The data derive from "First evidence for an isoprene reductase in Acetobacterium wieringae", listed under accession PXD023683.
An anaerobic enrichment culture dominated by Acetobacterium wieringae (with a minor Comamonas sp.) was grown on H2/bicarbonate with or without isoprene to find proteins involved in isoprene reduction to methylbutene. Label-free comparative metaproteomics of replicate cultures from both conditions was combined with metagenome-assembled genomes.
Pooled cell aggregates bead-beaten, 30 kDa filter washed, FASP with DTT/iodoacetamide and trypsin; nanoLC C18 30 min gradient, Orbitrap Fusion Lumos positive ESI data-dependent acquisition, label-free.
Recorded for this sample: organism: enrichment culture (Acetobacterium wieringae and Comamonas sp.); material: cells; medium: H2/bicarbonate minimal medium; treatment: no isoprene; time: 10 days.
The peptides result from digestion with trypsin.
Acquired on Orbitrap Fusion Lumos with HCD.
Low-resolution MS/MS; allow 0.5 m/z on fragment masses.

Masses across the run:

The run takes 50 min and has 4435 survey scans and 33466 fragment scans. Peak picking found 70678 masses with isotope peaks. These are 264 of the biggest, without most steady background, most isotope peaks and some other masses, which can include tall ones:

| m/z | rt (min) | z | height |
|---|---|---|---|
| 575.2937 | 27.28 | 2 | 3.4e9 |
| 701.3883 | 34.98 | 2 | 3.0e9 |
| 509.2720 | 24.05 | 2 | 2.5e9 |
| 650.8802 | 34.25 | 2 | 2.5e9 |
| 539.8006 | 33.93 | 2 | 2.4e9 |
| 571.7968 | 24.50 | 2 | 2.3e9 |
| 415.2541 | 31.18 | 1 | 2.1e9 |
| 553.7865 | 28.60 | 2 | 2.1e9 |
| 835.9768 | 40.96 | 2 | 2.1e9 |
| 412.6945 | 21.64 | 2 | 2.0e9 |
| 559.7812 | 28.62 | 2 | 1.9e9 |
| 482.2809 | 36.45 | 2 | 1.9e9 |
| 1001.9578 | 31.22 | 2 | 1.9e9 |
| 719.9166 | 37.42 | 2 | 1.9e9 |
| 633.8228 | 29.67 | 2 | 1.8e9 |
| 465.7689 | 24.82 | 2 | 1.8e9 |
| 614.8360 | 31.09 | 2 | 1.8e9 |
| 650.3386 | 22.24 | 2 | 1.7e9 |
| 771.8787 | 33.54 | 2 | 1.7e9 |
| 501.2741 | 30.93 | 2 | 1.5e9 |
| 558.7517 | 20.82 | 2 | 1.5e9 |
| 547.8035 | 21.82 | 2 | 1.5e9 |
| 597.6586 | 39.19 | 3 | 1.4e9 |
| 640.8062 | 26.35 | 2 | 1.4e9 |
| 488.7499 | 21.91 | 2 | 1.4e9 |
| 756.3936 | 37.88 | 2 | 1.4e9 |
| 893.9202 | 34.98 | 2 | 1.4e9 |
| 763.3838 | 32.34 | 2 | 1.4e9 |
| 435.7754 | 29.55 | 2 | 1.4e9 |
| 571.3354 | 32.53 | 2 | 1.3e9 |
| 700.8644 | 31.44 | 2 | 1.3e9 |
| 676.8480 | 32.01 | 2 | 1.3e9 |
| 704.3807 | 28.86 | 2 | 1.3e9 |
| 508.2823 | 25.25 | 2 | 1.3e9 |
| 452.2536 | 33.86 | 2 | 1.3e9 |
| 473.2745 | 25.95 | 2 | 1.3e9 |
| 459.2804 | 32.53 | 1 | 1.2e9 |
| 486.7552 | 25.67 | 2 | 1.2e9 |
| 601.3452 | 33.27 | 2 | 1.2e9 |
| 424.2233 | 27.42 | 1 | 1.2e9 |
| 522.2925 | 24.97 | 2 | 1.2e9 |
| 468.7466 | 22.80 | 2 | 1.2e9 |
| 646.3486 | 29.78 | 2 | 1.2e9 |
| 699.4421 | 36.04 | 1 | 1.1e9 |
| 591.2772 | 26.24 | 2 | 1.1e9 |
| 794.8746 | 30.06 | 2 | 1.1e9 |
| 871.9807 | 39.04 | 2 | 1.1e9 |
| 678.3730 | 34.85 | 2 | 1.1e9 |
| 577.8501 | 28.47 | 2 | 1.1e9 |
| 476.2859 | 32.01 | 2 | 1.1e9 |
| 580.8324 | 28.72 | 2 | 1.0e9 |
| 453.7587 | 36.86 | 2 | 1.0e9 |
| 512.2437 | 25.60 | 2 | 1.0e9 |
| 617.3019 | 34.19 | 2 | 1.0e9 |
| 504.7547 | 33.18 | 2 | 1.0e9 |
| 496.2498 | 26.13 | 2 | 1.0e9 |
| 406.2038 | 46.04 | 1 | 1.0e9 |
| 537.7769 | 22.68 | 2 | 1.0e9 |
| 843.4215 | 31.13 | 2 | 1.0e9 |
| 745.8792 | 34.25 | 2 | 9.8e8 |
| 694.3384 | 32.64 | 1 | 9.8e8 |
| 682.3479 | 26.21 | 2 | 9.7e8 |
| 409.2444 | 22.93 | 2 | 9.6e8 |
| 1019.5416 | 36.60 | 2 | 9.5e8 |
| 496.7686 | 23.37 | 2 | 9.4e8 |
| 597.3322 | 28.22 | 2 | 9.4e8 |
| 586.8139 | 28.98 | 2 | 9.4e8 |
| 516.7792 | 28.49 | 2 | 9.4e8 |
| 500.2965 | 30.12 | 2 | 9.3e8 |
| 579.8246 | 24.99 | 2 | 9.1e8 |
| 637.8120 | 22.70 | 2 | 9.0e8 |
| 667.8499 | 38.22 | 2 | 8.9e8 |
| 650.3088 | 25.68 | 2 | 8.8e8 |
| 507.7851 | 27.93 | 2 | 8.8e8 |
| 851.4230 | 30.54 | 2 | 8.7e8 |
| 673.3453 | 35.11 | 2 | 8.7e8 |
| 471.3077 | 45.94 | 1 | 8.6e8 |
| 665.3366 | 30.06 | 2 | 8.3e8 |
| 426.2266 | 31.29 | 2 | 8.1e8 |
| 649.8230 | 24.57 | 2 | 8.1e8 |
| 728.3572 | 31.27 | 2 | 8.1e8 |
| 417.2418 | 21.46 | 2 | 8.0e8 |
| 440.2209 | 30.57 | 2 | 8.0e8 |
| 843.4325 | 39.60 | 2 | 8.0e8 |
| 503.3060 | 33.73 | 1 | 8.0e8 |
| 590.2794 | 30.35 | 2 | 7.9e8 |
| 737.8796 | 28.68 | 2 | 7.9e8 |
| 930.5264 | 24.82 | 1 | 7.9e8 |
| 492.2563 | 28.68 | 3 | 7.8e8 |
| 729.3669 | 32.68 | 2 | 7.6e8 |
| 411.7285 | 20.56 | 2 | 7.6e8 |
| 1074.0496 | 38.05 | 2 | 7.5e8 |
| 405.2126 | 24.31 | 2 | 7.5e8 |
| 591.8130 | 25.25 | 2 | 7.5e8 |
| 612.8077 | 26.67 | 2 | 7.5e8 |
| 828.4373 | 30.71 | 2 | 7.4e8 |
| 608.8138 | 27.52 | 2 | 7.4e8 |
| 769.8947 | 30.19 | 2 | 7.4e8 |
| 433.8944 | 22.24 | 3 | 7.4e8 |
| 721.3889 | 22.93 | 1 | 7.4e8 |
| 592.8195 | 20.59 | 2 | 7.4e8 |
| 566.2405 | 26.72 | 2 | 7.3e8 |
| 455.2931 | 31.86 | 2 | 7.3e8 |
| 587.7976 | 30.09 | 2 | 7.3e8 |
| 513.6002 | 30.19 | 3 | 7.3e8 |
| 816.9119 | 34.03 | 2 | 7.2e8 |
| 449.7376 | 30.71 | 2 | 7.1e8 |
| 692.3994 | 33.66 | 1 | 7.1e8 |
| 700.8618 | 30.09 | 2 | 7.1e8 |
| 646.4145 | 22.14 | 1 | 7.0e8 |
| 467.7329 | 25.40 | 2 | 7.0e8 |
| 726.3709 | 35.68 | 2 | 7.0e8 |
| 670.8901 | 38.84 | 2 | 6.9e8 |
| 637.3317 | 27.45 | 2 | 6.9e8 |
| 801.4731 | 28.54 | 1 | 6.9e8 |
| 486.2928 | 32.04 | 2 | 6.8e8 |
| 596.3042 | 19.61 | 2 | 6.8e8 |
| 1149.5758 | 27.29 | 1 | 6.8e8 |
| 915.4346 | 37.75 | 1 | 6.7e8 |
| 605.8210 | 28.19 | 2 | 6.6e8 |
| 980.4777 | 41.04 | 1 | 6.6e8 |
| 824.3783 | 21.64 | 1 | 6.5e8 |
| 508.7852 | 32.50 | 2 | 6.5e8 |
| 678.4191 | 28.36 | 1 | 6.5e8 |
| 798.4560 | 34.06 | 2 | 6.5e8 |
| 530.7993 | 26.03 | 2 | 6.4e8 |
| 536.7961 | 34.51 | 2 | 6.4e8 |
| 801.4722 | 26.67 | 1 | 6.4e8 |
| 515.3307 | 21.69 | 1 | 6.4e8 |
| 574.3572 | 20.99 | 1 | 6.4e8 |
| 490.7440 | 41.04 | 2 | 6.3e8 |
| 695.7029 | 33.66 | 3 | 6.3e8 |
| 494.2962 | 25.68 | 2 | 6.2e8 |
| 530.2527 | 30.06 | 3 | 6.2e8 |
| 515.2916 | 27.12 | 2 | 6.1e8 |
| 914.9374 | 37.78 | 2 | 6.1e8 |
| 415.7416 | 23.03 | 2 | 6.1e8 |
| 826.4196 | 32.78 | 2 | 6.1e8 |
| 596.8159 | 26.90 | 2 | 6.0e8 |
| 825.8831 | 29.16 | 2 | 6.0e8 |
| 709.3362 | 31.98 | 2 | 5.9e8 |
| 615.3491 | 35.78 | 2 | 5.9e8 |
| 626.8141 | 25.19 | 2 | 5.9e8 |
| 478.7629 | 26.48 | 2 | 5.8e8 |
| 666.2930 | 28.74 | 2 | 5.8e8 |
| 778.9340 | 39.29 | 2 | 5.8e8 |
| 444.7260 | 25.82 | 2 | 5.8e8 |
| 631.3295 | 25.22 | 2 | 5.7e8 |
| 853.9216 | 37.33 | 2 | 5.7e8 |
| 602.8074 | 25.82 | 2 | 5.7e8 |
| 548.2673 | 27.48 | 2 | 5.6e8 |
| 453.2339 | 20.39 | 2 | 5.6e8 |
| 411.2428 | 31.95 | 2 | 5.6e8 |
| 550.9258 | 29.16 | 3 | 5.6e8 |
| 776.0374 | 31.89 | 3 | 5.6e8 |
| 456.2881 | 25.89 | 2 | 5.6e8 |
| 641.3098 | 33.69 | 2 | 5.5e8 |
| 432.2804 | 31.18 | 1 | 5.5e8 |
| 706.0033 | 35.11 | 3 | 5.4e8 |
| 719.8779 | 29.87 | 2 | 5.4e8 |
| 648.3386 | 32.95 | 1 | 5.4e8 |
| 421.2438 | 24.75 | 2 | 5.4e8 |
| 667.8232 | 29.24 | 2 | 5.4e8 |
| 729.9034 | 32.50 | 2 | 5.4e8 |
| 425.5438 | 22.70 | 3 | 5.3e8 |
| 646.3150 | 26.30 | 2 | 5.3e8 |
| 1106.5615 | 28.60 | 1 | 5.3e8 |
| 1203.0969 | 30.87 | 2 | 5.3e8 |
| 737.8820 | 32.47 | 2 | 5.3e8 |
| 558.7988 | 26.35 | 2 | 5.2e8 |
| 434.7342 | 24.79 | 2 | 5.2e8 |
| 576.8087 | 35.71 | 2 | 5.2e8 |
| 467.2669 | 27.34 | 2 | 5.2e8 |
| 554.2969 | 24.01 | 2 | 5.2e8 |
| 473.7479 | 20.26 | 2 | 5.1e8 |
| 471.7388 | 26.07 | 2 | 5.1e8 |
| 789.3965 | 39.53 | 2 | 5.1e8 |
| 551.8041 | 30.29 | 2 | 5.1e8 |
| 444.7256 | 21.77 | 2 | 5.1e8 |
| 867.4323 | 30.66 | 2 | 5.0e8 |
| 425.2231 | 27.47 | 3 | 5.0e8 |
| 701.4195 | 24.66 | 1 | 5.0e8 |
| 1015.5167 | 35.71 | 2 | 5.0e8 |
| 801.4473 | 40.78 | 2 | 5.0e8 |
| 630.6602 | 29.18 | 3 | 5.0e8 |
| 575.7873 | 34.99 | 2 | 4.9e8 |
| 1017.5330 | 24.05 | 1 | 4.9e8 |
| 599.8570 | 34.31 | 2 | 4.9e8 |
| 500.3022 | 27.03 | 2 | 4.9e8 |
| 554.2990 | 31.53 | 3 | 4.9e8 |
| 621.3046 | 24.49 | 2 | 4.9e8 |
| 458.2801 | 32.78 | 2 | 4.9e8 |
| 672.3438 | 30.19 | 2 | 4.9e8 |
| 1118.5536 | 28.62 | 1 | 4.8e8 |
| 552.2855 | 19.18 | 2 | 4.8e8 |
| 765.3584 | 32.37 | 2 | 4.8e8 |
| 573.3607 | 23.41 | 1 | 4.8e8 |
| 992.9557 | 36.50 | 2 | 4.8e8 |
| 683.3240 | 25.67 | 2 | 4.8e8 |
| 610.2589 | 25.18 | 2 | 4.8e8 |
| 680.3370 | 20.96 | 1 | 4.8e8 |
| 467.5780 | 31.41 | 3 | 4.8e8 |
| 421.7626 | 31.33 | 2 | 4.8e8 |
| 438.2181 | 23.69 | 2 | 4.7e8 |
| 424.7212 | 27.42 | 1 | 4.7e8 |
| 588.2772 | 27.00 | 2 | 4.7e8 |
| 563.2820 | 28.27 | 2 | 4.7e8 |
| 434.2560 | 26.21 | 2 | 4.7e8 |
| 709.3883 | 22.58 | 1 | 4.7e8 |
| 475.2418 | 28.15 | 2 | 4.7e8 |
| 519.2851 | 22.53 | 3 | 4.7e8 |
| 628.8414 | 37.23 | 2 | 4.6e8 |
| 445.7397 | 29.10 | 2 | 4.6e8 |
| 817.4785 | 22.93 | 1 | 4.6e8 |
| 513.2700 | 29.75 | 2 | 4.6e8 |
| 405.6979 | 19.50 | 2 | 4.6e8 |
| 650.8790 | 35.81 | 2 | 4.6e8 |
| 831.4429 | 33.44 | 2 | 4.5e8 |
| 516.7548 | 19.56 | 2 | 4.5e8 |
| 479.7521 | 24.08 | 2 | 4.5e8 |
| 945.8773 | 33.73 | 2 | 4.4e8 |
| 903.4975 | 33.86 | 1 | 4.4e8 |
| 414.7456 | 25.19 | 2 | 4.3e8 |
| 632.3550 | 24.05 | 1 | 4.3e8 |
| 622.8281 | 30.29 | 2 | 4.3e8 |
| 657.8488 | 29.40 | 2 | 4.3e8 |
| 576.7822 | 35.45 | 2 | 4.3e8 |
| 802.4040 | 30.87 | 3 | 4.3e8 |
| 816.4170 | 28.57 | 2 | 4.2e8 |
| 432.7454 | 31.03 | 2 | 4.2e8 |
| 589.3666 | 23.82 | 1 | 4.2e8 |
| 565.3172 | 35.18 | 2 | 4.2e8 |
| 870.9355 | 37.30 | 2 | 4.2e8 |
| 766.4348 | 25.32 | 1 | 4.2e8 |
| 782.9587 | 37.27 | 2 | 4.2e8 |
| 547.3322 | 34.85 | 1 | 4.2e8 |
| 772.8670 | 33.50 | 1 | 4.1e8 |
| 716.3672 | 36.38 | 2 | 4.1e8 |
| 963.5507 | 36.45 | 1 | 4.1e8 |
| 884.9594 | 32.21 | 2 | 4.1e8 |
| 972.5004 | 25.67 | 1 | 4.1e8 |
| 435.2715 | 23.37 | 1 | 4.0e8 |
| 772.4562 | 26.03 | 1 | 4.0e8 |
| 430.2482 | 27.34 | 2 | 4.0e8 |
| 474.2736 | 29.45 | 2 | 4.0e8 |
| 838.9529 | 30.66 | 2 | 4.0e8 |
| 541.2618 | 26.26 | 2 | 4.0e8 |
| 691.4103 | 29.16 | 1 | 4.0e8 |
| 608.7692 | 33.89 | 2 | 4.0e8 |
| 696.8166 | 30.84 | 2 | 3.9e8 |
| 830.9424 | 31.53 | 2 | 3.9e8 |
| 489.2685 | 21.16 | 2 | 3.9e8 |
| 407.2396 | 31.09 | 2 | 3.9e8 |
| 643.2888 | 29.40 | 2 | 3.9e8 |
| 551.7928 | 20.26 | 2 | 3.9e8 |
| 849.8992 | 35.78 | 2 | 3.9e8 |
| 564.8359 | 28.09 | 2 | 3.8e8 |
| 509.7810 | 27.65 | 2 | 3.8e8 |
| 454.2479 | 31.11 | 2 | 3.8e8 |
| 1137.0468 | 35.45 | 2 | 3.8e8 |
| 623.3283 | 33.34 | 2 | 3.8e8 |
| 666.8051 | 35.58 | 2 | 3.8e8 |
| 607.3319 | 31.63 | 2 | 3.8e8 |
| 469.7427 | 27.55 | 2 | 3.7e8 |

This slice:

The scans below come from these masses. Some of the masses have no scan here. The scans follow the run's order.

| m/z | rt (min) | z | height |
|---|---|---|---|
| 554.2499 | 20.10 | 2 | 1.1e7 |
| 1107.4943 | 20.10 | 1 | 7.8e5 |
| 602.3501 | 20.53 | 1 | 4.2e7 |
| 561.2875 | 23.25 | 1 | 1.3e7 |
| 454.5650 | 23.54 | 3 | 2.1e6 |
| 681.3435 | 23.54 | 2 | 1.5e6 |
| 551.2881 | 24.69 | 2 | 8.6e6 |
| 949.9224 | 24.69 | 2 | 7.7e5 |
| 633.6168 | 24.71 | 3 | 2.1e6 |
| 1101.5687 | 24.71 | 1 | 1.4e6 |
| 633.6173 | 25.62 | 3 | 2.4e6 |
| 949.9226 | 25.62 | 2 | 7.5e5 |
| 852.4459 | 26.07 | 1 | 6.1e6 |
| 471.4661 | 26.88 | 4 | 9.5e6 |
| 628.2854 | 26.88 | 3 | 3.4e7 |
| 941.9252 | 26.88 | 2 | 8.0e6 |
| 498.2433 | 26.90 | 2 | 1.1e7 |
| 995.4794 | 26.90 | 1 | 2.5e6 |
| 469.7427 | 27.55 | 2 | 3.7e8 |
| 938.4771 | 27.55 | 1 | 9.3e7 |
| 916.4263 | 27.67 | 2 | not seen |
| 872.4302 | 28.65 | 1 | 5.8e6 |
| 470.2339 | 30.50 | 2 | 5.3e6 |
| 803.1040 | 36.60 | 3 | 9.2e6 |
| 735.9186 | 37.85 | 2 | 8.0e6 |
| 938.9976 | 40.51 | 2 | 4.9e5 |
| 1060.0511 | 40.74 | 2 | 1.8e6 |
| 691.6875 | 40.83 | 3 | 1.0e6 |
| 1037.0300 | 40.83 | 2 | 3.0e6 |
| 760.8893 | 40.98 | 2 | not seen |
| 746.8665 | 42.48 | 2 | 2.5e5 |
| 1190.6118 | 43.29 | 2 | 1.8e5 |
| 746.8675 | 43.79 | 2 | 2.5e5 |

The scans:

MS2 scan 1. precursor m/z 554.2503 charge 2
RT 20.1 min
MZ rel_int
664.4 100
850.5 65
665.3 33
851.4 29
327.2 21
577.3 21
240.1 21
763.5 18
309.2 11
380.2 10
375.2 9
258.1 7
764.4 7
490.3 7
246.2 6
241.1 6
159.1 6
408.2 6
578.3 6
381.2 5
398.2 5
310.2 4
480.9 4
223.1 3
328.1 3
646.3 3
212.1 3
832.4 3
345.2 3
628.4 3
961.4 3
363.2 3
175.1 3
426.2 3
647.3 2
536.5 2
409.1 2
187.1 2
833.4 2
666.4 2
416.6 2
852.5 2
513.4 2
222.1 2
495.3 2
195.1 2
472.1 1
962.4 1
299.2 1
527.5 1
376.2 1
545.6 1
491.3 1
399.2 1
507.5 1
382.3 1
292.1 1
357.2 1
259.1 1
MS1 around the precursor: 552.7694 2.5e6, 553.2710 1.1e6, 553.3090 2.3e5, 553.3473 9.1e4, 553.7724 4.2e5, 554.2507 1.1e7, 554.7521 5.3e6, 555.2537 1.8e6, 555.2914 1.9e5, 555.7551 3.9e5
Top candidate: EQSVSSDEAR
Confidence: firm
Ions assigned: 175.1: y1, 246.2: y2, 375.2: y3, 490.3: y4, 577.3: y5, 664.4: y6, 763.5: y7, 850.5: y8, 258.1: b2, 345.2: b3, 646.3: y6-H2O, 832.4: y8-H2O, 961.4: y9-NH3, 240.1: b2-H2O, 327.2: b3-H2O, 426.2: b4-H2O, 376.2: y3 M+1, 491.3: y4 M+1, 578.3: y5 M+1, 665.3: y6 M+1, 764.4: y7 M+1, 851.4: y8 M+1, 962.4: y9-NH3 M+1

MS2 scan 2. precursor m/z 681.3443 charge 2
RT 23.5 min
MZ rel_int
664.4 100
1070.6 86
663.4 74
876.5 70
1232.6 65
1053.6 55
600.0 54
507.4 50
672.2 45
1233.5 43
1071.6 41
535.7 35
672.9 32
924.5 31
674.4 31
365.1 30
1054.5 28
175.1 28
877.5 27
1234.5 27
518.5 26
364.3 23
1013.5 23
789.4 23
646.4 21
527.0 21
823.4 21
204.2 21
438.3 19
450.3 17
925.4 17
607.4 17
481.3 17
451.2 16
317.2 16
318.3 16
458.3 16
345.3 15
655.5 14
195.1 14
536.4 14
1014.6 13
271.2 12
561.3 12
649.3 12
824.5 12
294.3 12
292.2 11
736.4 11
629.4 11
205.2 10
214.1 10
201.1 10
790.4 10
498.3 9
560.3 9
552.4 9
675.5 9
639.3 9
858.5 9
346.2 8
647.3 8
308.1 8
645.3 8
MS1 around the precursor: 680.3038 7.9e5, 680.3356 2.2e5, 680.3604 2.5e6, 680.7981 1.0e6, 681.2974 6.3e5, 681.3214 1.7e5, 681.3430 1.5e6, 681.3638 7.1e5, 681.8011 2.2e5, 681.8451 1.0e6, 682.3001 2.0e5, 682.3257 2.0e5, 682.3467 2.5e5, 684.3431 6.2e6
Top candidate: YKGHSDISEGLR
Confidence: firm
Ions assigned: 175.1: y1, 345.3: y3, 561.3: y5, 674.4: y6, 789.4: y7, 876.5: y8, 1013.5: y9, 507.4: y9^2, 1070.6: y10, 535.7: y10^2, 600.0: y11^2, 292.2: b2, 858.5: y8-H2O, 458.3: a4, 672.2: precursor-H2O^2, 675.5: y6 M+1, 790.4: y7 M+1, 877.5: y8 M+1, 1014.6: y9 M+1, 1071.6: y10 M+1

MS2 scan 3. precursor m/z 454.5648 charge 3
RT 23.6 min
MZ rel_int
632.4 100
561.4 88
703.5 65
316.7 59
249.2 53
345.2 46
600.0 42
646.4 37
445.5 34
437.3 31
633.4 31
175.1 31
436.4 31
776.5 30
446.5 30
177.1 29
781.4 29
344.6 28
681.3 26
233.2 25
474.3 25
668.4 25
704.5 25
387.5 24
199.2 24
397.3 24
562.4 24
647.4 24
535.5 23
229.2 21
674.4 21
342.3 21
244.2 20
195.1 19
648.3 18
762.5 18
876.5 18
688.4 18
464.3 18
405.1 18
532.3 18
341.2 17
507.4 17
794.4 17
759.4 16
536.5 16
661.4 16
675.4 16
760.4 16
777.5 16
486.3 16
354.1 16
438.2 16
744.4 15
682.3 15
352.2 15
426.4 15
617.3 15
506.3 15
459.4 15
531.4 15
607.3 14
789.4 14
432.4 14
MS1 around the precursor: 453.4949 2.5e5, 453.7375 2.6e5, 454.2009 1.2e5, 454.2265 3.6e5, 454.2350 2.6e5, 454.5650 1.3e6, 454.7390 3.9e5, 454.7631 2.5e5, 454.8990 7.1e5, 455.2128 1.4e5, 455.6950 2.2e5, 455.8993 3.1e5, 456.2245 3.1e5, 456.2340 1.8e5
Same neutral mass as scan 2, in a different charge state and at about the same time. Recurring here: scan 2's y1, y3, y5, y6, y7, y8, y9^2 and y11^2.
Top candidate: YKGHSDISEGLR
Confidence: firm
Ions assigned: 175.1: y1, 345.2: y3, 474.3: y4, 561.4: y5, 674.4: y6, 789.4: y7, 876.5: y8, 507.4: y9^2, 600.0: y11^2, 486.3: b4, 688.4: b6, 344.6: b6^2, 562.4: y5 M+1

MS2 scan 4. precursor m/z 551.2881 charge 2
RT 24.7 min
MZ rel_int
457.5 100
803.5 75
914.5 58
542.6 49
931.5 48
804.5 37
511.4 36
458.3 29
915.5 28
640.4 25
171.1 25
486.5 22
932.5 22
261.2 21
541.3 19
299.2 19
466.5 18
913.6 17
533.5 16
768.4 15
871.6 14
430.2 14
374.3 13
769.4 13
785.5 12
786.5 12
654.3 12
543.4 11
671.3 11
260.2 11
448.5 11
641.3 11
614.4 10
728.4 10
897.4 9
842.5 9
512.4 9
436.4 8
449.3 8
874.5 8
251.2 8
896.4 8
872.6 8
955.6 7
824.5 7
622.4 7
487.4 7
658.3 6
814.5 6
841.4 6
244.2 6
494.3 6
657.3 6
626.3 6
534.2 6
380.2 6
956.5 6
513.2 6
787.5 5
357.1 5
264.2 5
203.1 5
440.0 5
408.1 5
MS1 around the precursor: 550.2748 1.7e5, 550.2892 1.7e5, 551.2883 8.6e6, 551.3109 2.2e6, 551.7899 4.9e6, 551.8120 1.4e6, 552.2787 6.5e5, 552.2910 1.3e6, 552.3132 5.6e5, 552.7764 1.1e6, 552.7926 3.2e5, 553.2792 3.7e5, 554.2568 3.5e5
Top candidate: GIQYEHLNK
Confidence: firm
Ions assigned: 261.2: y2, 374.3: y3, 511.4: y4, 640.4: y5, 803.5: y6, 931.5: y7, 466.5: y7^2, 171.1: b2, 299.2: b3, 728.4: b6, 841.4: b7, 955.6: b8, 244.2: y2-NH3, 494.3: y4-NH3, 622.4: y5-H2O, 785.5: y6-H2O, 913.6: y7-H2O, 914.5: y7-NH3, 824.5: b7-NH3, 542.6: precursor-H2O^2, 512.4: y4 M+1, 641.3: y5 M+1, 804.5: y6 M+1, 915.5: y7-NH3 M+1, 932.5: y7 M+1

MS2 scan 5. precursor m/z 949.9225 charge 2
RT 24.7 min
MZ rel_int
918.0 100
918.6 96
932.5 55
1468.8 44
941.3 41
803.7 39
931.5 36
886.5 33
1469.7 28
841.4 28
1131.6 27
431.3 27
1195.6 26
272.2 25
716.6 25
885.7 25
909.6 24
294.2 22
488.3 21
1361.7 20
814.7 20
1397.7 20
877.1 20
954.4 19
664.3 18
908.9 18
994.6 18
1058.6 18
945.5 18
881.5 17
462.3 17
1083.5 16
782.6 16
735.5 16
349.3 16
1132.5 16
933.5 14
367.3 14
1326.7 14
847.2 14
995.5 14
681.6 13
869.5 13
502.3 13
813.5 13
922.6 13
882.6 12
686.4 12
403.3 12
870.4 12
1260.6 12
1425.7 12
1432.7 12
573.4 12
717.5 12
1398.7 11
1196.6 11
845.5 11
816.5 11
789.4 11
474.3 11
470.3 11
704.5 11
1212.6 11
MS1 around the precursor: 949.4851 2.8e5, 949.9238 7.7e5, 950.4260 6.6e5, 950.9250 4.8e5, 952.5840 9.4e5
Top candidate: AAEMATEHLEENAAHM[Oxidation]K
Confidence: firm
Ions assigned: 294.2: y2, 431.3: y3, 502.3: y4, 573.4: y5, 816.5: y7, 945.5: y8, 1058.6: y9, 1195.6: y10, 1425.7: y12, 814.7: y14^2, 272.2: b3, 403.3: b4, 474.3: b5, 841.4: b8, 954.4: b9, 1083.5: b10, 1212.6: b11, 1326.7: b12, 1397.7: b13, 1468.8: b14, 803.7: b15^2, 686.4: b7-H2O, 704.5: y12-H2O^2 or b7, 941.3: precursor-H2O^2, 1196.6: y10 M+1, 1398.7: b13 M+1, 1469.7: b14 M+1

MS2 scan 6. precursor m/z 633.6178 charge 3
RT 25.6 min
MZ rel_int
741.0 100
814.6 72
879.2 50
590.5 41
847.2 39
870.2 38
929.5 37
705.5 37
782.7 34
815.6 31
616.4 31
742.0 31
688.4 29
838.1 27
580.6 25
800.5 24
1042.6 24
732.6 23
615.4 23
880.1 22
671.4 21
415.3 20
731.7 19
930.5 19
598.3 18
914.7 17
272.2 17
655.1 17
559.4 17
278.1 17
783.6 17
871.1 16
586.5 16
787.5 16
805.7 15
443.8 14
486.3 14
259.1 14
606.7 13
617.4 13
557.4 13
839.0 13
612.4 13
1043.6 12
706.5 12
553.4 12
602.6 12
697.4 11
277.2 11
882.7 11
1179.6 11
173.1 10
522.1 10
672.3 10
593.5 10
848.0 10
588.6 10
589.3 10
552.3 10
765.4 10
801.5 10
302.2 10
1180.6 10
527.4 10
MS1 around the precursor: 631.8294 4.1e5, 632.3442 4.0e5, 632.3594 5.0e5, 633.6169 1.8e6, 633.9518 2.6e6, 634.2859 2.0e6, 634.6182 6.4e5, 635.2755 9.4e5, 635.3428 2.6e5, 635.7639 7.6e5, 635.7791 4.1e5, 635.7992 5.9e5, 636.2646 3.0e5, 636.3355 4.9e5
Top candidate: AAEM[Oxidation]ATEHLEENAAHMK
Confidence: firm
Ions assigned: 278.1: y2, 415.3: y3, 486.3: y4, 557.4: y5, 671.4: y6, 800.5: y7, 929.5: y8, 1042.6: y9, 522.1: y9^2, 1179.6: y10, 590.5: y10^2, 655.1: y11^2, 705.5: y12^2, 741.0: y13^2, 814.6: y14^2, 879.2: y15^2, 914.7: y16^2, 272.2: b3, 672.3: y6 M+1, 801.5: y7 M+1, 930.5: y8 M+1, 1043.6: y9 M+1, 1180.6: y10 M+1

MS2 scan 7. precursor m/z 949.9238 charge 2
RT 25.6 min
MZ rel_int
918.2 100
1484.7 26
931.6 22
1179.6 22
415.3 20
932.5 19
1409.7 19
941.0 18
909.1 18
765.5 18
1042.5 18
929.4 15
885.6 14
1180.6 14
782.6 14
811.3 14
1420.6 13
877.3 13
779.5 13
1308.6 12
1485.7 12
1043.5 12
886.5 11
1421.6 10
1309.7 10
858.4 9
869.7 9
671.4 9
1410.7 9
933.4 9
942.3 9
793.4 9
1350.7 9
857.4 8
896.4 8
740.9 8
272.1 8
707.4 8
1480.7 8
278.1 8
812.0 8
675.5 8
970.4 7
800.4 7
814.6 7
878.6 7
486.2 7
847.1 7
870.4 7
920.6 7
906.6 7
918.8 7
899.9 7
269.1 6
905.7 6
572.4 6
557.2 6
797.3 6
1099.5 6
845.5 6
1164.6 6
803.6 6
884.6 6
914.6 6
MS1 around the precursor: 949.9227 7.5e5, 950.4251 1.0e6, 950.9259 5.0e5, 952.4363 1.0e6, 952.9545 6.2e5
Same neutral mass as scan 6, at another charge and at about the same time. The peaks in common include that scan's y6, y7, y8, y9, y10, y13^2, y14^2 and y16^2.
Top candidate: AAEM[Oxidation]ATEHLEENAAHMK
Confidence: firm
Ions assigned: 278.1: y2, 415.3: y3, 486.2: y4, 557.2: y5, 671.4: y6, 800.4: y7, 929.4: y8, 1042.5: y9, 1179.6: y10, 1308.6: y11, 1409.7: y12, 1480.7: y13, 740.9: y13^2, 814.6: y14^2, 914.6: y16^2, 272.1: b3, 857.4: b8, 970.4: b9, 1099.5: b10, 707.4: b13^2, 1484.7: b14, 811.3: b15^2, 941.0: precursor-H2O^2, 1043.5: y9 M+1, 1180.6: y10 M+1, 1309.7: y11 M+1, 1410.7: y12 M+1, 1485.7: b14 M+1

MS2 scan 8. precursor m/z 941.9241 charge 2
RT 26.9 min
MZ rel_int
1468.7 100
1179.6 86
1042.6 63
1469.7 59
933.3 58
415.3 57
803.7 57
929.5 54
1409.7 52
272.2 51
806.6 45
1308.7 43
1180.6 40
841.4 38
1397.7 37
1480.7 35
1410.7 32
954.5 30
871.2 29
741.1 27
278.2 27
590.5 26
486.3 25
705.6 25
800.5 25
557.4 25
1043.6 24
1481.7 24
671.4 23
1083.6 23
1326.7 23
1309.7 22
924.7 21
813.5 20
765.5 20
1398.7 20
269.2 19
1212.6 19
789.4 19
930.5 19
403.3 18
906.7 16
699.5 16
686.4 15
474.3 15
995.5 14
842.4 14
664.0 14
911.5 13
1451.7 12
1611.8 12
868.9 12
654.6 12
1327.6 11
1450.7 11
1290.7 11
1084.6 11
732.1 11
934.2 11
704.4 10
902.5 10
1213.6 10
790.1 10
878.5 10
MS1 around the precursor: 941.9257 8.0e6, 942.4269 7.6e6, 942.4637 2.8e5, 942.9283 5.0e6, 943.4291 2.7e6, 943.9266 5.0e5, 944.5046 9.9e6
Relative to scan 5, the neutral mass is about 16.00 Da lighter. Shared peaks include scan 5's b5, b8, b9, b10, b11, b12, b13 and b14. Shifted by that mass: that scan's y2 to 278.2, y3 to 415.3, y4 to 486.3, y7 to 800.5, y8 to 929.5.
Top candidate: AAEMATEHLEENAAHMK
Confidence: firm
Ions assigned: 278.2: y2, 415.3: y3, 486.3: y4, 671.4: y6, 800.5: y7, 929.5: y8, 1042.6: y9, 1179.6: y10, 590.5: y10^2, 1308.7: y11, 1409.7: y12, 705.6: y12^2, 1480.7: y13, 741.1: y13^2, 1611.8: y14, 806.6: y14^2, 871.2: y15^2, 906.7: y16^2, 272.2: b3, 403.3: b4, 474.3: b5, 704.4: b7, 841.4: b8, 954.5: b9, 1083.6: b10, 1212.6: b11, 1326.7: b12, 664.0: b12^2, 1397.7: b13, 699.5: b13^2, 1468.7: b14, 868.9: b16^2, 911.5: y8-H2O, 1290.7: y11-H2O, 686.4: b7-H2O, 1450.7: b14-H2O, 1451.7: b14-NH3, 813.5: a8, 557.4: y5 or b6-H2O, 933.3: precursor-H2O^2, 842.4: b8 M+1, 930.5: y8 M+1, 1043.6: y9 M+1, 1084.6: b10 M+1, 1180.6: y10 M+1, 1213.6: b11 M+1, 1309.7: y11 M+1, 1327.6: b12 M+1, 1398.7: b13 M+1, 1410.7: y12 M+1, 1469.7: b14 M+1, 1481.7: y13 M+1

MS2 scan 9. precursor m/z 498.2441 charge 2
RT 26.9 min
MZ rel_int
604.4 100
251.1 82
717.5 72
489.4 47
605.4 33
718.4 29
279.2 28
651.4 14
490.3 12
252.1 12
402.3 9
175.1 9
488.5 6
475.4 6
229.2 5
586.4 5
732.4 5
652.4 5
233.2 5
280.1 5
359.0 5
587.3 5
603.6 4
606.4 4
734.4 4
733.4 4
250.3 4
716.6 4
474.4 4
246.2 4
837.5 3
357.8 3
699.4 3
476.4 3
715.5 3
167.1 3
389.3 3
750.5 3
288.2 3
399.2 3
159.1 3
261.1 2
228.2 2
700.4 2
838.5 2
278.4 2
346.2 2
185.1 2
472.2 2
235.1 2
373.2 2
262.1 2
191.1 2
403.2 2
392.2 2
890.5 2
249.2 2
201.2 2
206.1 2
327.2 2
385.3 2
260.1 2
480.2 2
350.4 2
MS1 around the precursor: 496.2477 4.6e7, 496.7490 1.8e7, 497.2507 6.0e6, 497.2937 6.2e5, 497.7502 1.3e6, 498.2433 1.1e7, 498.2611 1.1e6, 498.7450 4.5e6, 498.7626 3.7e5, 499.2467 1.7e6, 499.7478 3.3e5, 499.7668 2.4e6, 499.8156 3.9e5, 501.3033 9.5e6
Top candidate: DYIDSGVAR
Confidence: firm
Ions assigned: 175.1: y1, 246.2: y2, 402.3: y4, 604.4: y6, 717.5: y7, 279.2: b2, 392.2: b3, 651.4: b6, 750.5: b7, 228.2: y2-H2O, 229.2: y2-NH3, 385.3: y4-NH3, 586.4: y6-H2O, 699.4: y7-H2O, 261.1: b2-H2O, 732.4: b7-H2O, 251.1: a2, 403.2: y4 M+1, 605.4: y6 M+1, 652.4: b6 M+1, 718.4: y7 M+1

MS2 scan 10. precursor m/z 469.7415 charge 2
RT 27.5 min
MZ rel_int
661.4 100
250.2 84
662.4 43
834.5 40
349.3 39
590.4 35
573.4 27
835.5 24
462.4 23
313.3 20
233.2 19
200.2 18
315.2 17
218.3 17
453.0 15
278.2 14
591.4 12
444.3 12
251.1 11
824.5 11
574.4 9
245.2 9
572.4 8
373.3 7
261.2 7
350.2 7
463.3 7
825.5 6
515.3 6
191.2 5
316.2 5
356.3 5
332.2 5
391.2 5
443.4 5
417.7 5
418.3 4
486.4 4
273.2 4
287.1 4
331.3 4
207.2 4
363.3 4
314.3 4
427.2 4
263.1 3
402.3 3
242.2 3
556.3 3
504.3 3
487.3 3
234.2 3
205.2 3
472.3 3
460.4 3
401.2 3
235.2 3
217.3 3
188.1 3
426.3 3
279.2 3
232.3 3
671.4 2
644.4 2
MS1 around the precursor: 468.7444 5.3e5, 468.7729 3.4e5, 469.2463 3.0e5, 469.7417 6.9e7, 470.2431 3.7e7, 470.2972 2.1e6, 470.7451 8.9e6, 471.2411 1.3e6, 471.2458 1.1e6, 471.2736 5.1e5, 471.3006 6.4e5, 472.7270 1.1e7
Top candidate: NYAQIMAK
Confidence: firm
Ions assigned: 218.3: y2, 462.4: y4, 590.4: y5, 661.4: y6, 824.5: y7, 278.2: b2, 200.2: y2-H2O, 444.3: y4-H2O, 644.4: y6-NH3, 261.2: b2-NH3, 572.4: b5-H2O, 250.2: a2, 349.3: y3 or b3, 573.4: b5-NH3 or y5-NH3, 463.3: y4 M+1, 591.4: y5 M+1, 662.4: y6 M+1, 825.5: y7 M+1

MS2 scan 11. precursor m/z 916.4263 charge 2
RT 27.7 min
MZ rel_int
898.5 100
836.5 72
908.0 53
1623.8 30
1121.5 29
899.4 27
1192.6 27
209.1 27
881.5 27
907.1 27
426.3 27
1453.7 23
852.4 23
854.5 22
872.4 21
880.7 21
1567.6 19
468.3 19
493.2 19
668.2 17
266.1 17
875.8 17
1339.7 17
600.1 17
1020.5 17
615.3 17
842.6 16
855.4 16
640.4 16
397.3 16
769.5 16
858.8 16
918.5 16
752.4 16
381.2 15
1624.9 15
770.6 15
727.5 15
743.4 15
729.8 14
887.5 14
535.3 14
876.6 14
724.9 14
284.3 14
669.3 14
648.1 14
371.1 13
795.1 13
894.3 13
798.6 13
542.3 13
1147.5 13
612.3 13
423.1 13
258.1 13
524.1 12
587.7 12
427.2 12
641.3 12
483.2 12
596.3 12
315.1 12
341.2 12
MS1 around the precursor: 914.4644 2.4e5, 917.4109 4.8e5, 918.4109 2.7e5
Top candidate: AHGLNFATSYTGADHNR
Confidence: firm
Ions assigned: 426.3: y3, 612.3: y5, 669.3: y6, 1020.5: y9, 1121.5: y10, 1192.6: y11, 1339.7: y12, 1453.7: y13, 727.5: y13^2, 1623.8: y15, 209.1: b2, 266.1: b3, 493.2: b5, 640.4: b6, 881.5: b9-H2O, 1624.9: y15 M+1

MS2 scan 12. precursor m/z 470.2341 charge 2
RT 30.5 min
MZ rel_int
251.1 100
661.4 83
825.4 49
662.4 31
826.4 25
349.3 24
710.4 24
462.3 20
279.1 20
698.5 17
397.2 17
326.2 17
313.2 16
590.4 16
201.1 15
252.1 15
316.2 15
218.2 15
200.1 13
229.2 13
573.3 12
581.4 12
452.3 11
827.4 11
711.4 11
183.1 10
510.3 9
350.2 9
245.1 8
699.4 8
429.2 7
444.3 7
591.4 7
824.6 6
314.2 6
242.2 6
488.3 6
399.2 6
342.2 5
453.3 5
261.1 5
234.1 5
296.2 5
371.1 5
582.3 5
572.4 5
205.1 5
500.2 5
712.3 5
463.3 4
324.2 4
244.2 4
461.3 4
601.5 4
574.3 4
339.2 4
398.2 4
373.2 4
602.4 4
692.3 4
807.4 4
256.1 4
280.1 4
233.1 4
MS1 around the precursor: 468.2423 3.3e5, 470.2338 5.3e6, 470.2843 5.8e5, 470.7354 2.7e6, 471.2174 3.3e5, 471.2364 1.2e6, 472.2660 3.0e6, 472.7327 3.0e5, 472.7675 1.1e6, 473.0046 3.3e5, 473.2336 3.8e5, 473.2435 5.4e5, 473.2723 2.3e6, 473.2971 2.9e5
Relative to scan 10, this peptide measures about 0.99 Da heavier. Recurring here: scan 10's y2, y4, y5, y6 and y7.
Top candidate: N[Deamidated]YAQIMAK
Confidence: firm
Ions assigned: 218.2: y2, 349.3: y3, 462.3: y4, 590.4: y5, 661.4: y6, 824.6: y7, 279.1: b2, 350.2: b3, 200.1: y2-H2O, 201.1: y2-NH3, 444.3: y4-H2O, 572.4: y5-H2O, 807.4: y7-NH3, 261.1: b2-H2O, 251.1: a2, 573.3: b5-H2O or y5-NH3, 463.3: y4 M+1, 662.4: y6 M+1

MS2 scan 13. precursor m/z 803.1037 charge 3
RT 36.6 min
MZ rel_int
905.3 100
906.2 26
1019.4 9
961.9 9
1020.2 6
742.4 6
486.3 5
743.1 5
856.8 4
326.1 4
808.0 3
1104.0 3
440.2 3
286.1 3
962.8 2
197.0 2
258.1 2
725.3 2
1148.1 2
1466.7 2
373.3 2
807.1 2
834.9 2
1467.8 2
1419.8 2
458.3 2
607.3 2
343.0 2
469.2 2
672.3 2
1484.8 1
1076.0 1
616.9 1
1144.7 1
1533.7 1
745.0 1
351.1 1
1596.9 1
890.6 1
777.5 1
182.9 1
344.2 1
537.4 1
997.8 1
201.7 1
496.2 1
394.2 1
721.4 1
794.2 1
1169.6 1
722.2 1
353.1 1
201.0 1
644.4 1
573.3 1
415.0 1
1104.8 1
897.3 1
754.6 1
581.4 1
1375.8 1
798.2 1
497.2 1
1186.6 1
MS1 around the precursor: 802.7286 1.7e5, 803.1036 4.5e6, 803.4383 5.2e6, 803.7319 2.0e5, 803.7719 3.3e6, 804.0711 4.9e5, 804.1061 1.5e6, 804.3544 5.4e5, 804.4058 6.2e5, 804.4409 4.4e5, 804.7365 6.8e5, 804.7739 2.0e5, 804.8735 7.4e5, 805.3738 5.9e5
Top candidate: LSGIDIPVEPVTSEQFVRPAPR
Confidence: firm
Ions assigned: 440.2: y4, 742.4: y13^2, 905.3: y16^2, 961.9: y17^2, 1019.4: y18^2, 1104.0: y20^2, 258.1: b3, 486.3: b5, 326.1: y3-NH3, 1466.7: y13-NH3, 1467.8: y13-NH3 M+1

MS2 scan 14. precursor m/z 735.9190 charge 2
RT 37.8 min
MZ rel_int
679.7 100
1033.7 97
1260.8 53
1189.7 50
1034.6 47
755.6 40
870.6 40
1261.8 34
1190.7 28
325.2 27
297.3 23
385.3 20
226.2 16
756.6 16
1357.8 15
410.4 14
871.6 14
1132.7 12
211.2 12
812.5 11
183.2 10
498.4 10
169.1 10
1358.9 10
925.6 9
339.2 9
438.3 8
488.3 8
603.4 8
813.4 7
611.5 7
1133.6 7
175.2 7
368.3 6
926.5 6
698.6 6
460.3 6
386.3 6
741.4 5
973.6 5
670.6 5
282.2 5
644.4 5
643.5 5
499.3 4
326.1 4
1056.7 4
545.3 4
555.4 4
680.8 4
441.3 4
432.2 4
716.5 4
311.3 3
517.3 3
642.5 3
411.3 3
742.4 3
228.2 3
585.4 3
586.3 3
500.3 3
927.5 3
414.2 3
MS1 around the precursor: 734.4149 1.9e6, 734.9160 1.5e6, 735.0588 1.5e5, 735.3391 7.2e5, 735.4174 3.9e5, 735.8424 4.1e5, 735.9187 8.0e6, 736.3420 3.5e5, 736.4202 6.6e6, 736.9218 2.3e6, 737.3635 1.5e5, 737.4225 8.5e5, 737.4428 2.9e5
Top candidate: IPAGVYDGSILPLR
Confidence: firm
Ions assigned: 175.2: y1, 385.3: y3, 498.4: y4, 611.5: y5, 698.6: y6, 755.6: y7, 870.6: y8, 1033.7: y9, 517.3: y9^2, 1132.7: y10, 1189.7: y11, 1260.8: y12, 1357.8: y13, 679.7: y13^2, 211.2: b2, 282.2: b3, 339.2: b4, 438.3: b5, 716.5: b7, 973.6: b10, 368.3: y3-NH3, 183.2: a2, 311.3: a4, 410.4: a5, 386.3: y3 M+1, 499.3: y4 M+1, 756.6: y7 M+1, 871.6: y8 M+1, 1034.6: y9 M+1, 1133.6: y10 M+1, 1190.7: y11 M+1, 1261.8: y12 M+1, 1358.9: y13 M+1

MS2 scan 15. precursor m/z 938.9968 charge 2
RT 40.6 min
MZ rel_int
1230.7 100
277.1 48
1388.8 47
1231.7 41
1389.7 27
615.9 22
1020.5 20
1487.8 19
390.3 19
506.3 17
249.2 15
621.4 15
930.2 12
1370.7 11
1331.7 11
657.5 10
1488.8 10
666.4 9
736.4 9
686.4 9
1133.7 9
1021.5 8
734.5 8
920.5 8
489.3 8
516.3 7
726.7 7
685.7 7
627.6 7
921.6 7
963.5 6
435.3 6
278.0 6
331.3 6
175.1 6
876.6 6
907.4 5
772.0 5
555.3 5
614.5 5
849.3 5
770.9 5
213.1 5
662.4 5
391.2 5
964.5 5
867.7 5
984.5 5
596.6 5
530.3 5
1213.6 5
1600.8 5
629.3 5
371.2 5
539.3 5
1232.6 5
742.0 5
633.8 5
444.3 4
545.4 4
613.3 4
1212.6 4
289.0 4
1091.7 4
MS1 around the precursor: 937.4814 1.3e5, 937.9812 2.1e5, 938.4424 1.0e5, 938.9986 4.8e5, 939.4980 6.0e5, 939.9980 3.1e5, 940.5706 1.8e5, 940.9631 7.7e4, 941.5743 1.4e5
Top candidate: LYIVGTPIGNLDDMSIR
Confidence: firm
Ions assigned: 175.1: y1, 506.3: y4, 621.4: y5, 736.4: y6, 849.3: y7, 963.5: y8, 1020.5: y9, 1133.7: y10, 1230.7: y11, 615.9: y11^2, 1331.7: y12, 666.4: y12^2, 1388.8: y13, 1487.8: y14, 1600.8: y15, 277.1: b2, 390.3: b3, 1212.6: y11-H2O, 1213.6: y11-NH3, 657.5: y12-H2O^2, 1370.7: y13-H2O, 629.3: b6-H2O, 249.2: a2, 930.2: precursor-H2O^2, 391.2: b3 M+1, 1021.5: y9 M+1, 1231.7: y11 M+1, 1389.7: y13 M+1, 1488.8: y14 M+1

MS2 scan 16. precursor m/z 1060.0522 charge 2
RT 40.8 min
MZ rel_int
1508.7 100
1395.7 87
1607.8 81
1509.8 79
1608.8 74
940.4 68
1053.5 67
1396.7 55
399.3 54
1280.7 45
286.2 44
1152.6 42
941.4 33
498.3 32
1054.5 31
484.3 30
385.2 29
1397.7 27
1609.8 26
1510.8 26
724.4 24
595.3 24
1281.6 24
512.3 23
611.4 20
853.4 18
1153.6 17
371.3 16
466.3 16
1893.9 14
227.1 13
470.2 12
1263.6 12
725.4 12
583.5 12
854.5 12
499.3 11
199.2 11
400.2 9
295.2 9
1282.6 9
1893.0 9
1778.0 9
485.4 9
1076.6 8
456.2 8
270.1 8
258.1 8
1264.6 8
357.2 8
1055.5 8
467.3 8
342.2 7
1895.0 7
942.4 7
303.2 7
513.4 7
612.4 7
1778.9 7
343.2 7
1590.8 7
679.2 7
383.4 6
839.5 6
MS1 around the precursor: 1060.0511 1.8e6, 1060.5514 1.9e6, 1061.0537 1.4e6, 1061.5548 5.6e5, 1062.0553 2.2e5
Top candidate: ILDGIVLDQVISEEEYQR
Confidence: firm
Ions assigned: 303.2: y2, 466.3: y3, 595.3: y4, 724.4: y5, 853.4: y6, 940.4: y7, 1053.5: y8, 1152.6: y9, 1280.7: y10, 1395.7: y11, 1508.7: y12, 1607.8: y13, 1778.0: y15, 1893.0: y16, 227.1: b2, 342.2: b3, 399.3: b4, 512.3: b5, 611.4: b6, 839.5: b8, 286.2: y2-NH3, 1263.6: y10-NH3, 1590.8: y13-NH3, 199.2: a2, 371.3: a4, 484.3: a5, 583.5: a6, 400.2: b4 M+1, 513.4: b5 M+1, 612.4: b6 M+1, 725.4: y5 M+1, 854.5: y6 M+1, 941.4: y7 M+1, 1054.5: y8 M+1, 1153.6: y9 M+1, 1264.6: y10-NH3 M+1, 1281.6: y10 M+1, 1396.7: y11 M+1, 1509.8: y12 M+1, 1608.8: y13 M+1, 1778.9: y15 M+1

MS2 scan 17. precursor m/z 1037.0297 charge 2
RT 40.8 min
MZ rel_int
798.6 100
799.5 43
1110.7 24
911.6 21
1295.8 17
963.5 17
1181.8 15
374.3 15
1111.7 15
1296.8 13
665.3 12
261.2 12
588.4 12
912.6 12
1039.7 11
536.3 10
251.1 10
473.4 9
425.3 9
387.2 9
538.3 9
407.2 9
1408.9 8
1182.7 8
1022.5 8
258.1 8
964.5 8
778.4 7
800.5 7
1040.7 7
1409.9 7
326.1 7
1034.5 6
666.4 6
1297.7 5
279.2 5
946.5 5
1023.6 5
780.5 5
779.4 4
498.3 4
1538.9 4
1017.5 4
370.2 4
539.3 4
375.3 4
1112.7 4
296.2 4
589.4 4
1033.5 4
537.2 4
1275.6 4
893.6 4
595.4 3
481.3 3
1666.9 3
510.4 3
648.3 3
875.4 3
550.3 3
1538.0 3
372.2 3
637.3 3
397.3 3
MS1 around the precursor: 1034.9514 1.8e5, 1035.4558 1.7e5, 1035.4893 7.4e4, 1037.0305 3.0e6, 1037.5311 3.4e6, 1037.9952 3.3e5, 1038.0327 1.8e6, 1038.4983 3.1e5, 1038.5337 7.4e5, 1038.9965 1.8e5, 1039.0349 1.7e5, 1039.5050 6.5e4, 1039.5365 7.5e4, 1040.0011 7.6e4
Top candidate: DYQEELNAAQIPIDVLGGK
Confidence: firm
Ions assigned: 261.2: y3, 374.3: y4, 473.4: y5, 588.4: y6, 798.6: y8, 911.6: y9, 1039.7: y10, 1110.7: y11, 1181.8: y12, 1295.8: y13, 1408.9: y14, 1538.0: y15, 1666.9: y16, 279.2: b2, 407.2: b3, 536.3: b4, 665.3: b5, 778.4: b6, 963.5: b8, 1034.5: b9, 1275.6: b11, 780.5: y8-H2O, 893.6: y9-H2O, 648.3: b5-NH3, 875.4: b7-NH3, 946.5: b8-NH3, 1017.5: b9-NH3, 251.1: a2, 637.3: a5, 375.3: y4 M+1, 537.2: b4 M+1, 589.4: y6 M+1, 666.4: b5 M+1, 779.4: b6 M+1, 799.5: y8 M+1, 912.6: y9 M+1, 964.5: b8 M+1, 1040.7: y10 M+1, 1111.7: y11 M+1, 1182.7: y12 M+1, 1296.8: y13 M+1, 1409.9: y14 M+1

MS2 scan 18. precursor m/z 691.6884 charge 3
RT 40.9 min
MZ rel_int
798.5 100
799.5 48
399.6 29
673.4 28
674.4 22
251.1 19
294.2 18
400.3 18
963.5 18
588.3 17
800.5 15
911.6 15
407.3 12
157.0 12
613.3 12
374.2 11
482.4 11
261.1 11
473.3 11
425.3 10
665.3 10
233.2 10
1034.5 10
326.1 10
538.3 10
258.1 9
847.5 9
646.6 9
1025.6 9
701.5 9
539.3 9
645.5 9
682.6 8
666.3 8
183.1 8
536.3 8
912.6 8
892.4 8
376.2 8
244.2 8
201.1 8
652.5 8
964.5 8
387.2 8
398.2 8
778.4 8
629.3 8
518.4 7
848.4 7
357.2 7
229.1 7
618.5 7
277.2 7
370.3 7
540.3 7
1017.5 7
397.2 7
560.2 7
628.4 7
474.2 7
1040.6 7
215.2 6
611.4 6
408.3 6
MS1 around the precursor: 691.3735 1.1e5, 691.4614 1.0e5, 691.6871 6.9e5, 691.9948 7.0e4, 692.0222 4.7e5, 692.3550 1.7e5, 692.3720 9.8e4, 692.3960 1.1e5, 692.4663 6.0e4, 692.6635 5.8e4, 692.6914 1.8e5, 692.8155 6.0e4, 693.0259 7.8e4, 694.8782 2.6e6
The same neutral mass as scan 17, at another charge and at about the same time. Shared peaks include scan 17's b8, b9, y3, y4, y5, y6, y8 and y9.
Top candidate: DYQEELNAAQIPIDVLGGK
Confidence: firm
Ions assigned: 261.1: y3, 374.2: y4, 473.3: y5, 588.3: y6, 701.5: y7, 798.5: y8, 911.6: y9, 407.3: b3, 536.3: b4, 665.3: b5, 778.4: b6, 892.4: b7, 963.5: b8, 1034.5: b9, 244.2: y3-NH3, 357.2: y4-NH3, 1017.5: b9-NH3, 629.3: b11-H2O^2, 251.1: a2, 799.5: y8 M+1, 912.6: y9 M+1, 964.5: b8 M+1

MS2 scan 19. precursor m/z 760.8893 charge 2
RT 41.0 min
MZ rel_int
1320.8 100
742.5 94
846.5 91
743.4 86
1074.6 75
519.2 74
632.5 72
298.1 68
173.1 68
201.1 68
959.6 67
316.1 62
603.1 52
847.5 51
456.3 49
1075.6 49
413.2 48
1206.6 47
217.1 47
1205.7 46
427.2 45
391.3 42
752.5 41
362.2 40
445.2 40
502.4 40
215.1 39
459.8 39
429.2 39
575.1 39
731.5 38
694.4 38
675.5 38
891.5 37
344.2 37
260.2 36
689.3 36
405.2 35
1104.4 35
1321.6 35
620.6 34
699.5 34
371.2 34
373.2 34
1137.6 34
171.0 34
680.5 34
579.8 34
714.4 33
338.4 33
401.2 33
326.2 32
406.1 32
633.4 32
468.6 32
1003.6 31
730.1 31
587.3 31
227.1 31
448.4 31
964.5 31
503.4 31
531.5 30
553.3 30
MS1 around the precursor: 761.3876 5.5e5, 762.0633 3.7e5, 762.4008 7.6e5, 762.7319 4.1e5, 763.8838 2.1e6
Top candidate: VTDMDIDVIQMLK
Confidence: firm
Ions assigned: 260.2: y2, 391.3: y3, 519.2: y4, 632.5: y5, 731.5: y6, 846.5: y7, 959.6: y8, 1074.6: y9, 1205.7: y10, 1320.8: y11, 201.1: b2, 316.1: b3, 373.2: y3-H2O, 298.1: b3-H2O, 429.2: b4-H2O, 173.1: a2, 633.4: y5 M+1, 847.5: y7 M+1, 1075.6: y9 M+1, 1321.6: y11 M+1

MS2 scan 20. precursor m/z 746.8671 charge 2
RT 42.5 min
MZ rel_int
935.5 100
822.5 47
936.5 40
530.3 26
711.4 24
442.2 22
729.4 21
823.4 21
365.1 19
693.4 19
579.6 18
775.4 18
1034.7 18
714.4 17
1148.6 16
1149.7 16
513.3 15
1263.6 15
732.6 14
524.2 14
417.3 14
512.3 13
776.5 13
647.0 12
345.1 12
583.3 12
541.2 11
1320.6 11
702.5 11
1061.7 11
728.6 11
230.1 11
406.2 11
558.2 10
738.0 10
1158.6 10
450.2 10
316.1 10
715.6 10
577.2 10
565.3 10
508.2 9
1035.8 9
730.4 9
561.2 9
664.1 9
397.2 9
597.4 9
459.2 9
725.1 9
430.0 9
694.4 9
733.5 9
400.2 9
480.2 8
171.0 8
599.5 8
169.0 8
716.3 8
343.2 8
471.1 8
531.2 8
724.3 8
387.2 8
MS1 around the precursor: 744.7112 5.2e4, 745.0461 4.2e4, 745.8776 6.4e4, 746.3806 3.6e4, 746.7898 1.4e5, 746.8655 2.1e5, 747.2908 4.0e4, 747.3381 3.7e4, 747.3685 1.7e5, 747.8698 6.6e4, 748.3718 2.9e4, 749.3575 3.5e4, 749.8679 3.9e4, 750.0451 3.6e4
Top candidate: NN[Deamidated]DNVIEYILER
Confidence: fair
Lower-ranked matches: N[Deamidated]NDNVIEYILER (speculative)
Ions assigned (top candidate): 417.3: y3, 693.4: y5, 822.5: y6, 935.5: y7, 1034.7: y8, 1148.6: y9, 1263.6: y10, 230.1: b2, 345.1: b3, 459.2: b4, 558.2: b5, 400.2: y3-NH3, 512.3: y4-H2O, 513.3: y4-NH3, 442.2: b4-NH3, 541.2: b5-NH3, 530.3: y4 or a5, 738.0: precursor-H2O^2, 694.4: y5 M+1, 823.4: y6 M+1, 936.5: y7 M+1, 1035.8: y8 M+1

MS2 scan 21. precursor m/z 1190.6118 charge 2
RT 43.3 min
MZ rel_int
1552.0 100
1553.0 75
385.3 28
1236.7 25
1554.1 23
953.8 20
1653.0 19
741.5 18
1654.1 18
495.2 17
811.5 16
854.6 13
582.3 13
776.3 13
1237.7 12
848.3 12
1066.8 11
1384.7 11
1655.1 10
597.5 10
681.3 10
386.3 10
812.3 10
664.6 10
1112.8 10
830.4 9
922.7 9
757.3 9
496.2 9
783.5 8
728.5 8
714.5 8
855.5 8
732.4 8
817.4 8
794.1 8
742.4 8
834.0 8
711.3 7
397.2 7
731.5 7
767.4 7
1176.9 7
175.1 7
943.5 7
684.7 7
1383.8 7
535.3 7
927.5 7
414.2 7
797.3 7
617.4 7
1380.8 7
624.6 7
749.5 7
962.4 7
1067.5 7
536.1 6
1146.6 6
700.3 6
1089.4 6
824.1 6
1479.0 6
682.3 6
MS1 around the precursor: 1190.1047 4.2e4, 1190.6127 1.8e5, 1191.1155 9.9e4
Top candidate: EGPNDSQTPAFGLLVLGSPDPLR
Confidence: firm
Ions assigned: 175.1: y1, 385.3: y3, 597.5: y5, 684.7: y6, 741.5: y7, 854.6: y8, 953.8: y9, 1066.8: y10, 1236.7: y12, 1383.8: y13, 1552.0: y15, 1653.0: y16, 728.5: b7, 495.2: b5-H2O, 582.3: b6-H2O, 711.3: b7-NH3, 811.5: b8-H2O, 700.3: a7, 386.3: y3 M+1, 742.4: y7 M+1, 855.5: y8 M+1, 1237.7: y12 M+1, 1553.0: y15 M+1, 1654.1: y16 M+1

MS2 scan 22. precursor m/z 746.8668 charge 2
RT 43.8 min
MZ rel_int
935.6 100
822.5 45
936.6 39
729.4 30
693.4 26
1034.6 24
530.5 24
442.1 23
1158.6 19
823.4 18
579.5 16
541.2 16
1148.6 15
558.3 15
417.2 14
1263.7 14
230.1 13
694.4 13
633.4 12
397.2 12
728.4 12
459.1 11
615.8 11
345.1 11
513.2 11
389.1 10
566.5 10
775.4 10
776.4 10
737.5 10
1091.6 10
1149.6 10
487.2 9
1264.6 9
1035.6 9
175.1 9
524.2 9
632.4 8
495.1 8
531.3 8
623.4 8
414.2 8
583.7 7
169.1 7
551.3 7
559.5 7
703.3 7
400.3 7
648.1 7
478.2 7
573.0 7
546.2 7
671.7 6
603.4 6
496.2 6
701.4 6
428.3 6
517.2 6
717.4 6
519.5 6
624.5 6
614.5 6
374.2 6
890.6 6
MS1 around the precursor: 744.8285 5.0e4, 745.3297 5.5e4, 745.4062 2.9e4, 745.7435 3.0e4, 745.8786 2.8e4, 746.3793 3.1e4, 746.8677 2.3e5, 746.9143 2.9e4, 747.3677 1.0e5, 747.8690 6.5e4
Top candidate: NN[Deamidated]DNVIEYILER
Confidence: tentative
Lower-ranked matches: N[Deamidated]NDNVIEYILER (speculative)
Ions assigned (top candidate): 175.1: y1, 417.2: y3, 530.5: y4, 693.4: y5, 822.5: y6, 935.6: y7, 1034.6: y8, 1148.6: y9, 1263.7: y10, 632.4: y10^2, 230.1: b2, 345.1: b3, 459.1: b4, 558.3: b5, 400.3: y3-NH3, 513.2: y4-NH3, 442.1: b4-NH3, 541.2: b5-NH3, 531.3: y4 M+1, 559.5: b5 M+1, 694.4: y5 M+1, 823.4: y6 M+1, 936.6: y7 M+1, 1035.6: y8 M+1, 1149.6: y9 M+1, 1264.6: y10 M+1

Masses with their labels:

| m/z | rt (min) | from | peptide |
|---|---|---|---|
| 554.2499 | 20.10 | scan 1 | EQSVSSDEAR |
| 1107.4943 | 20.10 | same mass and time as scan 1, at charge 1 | EQSVSSDEAR |
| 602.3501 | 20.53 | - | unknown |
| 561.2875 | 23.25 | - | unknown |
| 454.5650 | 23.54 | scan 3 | YKGHSDISEGLR |
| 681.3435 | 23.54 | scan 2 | YKGHSDISEGLR |
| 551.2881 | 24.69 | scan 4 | GIQYEHLNK |
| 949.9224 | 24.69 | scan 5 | AAEMATEHLEENAAHM[Oxidation]K |
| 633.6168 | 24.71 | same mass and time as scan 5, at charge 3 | AAEMATEHLEENAAHM[Oxidation]K |
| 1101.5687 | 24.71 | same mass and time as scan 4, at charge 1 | GIQYEHLNK |
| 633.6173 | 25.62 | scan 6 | AAEM[Oxidation]ATEHLEENAAHMK |
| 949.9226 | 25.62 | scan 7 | AAEM[Oxidation]ATEHLEENAAHMK |
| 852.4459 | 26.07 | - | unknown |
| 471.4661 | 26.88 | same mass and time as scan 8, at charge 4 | AAEMATEHLEENAAHMK |
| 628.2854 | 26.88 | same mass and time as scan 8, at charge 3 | AAEMATEHLEENAAHMK |
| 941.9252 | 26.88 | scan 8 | AAEMATEHLEENAAHMK |
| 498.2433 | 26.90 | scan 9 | DYIDSGVAR |
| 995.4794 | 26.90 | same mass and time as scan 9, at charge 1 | DYIDSGVAR |
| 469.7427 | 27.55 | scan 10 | NYAQIMAK |
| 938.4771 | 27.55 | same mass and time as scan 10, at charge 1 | NYAQIMAK |
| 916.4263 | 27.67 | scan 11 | AHGLNFATSYTGADHNR |
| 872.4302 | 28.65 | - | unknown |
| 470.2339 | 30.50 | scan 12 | N[Deamidated]YAQIMAK |
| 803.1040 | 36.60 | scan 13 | LSGIDIPVEPVTSEQFVRPAPR |
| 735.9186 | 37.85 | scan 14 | IPAGVYDGSILPLR |
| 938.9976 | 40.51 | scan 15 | LYIVGTPIGNLDDMSIR |
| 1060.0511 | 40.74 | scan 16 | ILDGIVLDQVISEEEYQR |
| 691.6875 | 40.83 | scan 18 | DYQEELNAAQIPIDVLGGK |
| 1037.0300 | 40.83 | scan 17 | DYQEELNAAQIPIDVLGGK |
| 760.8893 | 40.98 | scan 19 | VTDMDIDVIQMLK |
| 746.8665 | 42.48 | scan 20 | NN[Deamidated]DNVIEYILER (site uncertain) |
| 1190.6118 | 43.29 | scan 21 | EGPNDSQTPAFGLLVLGSPDPLR |
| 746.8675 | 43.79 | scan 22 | NN[Deamidated]DNVIEYILER (site uncertain) |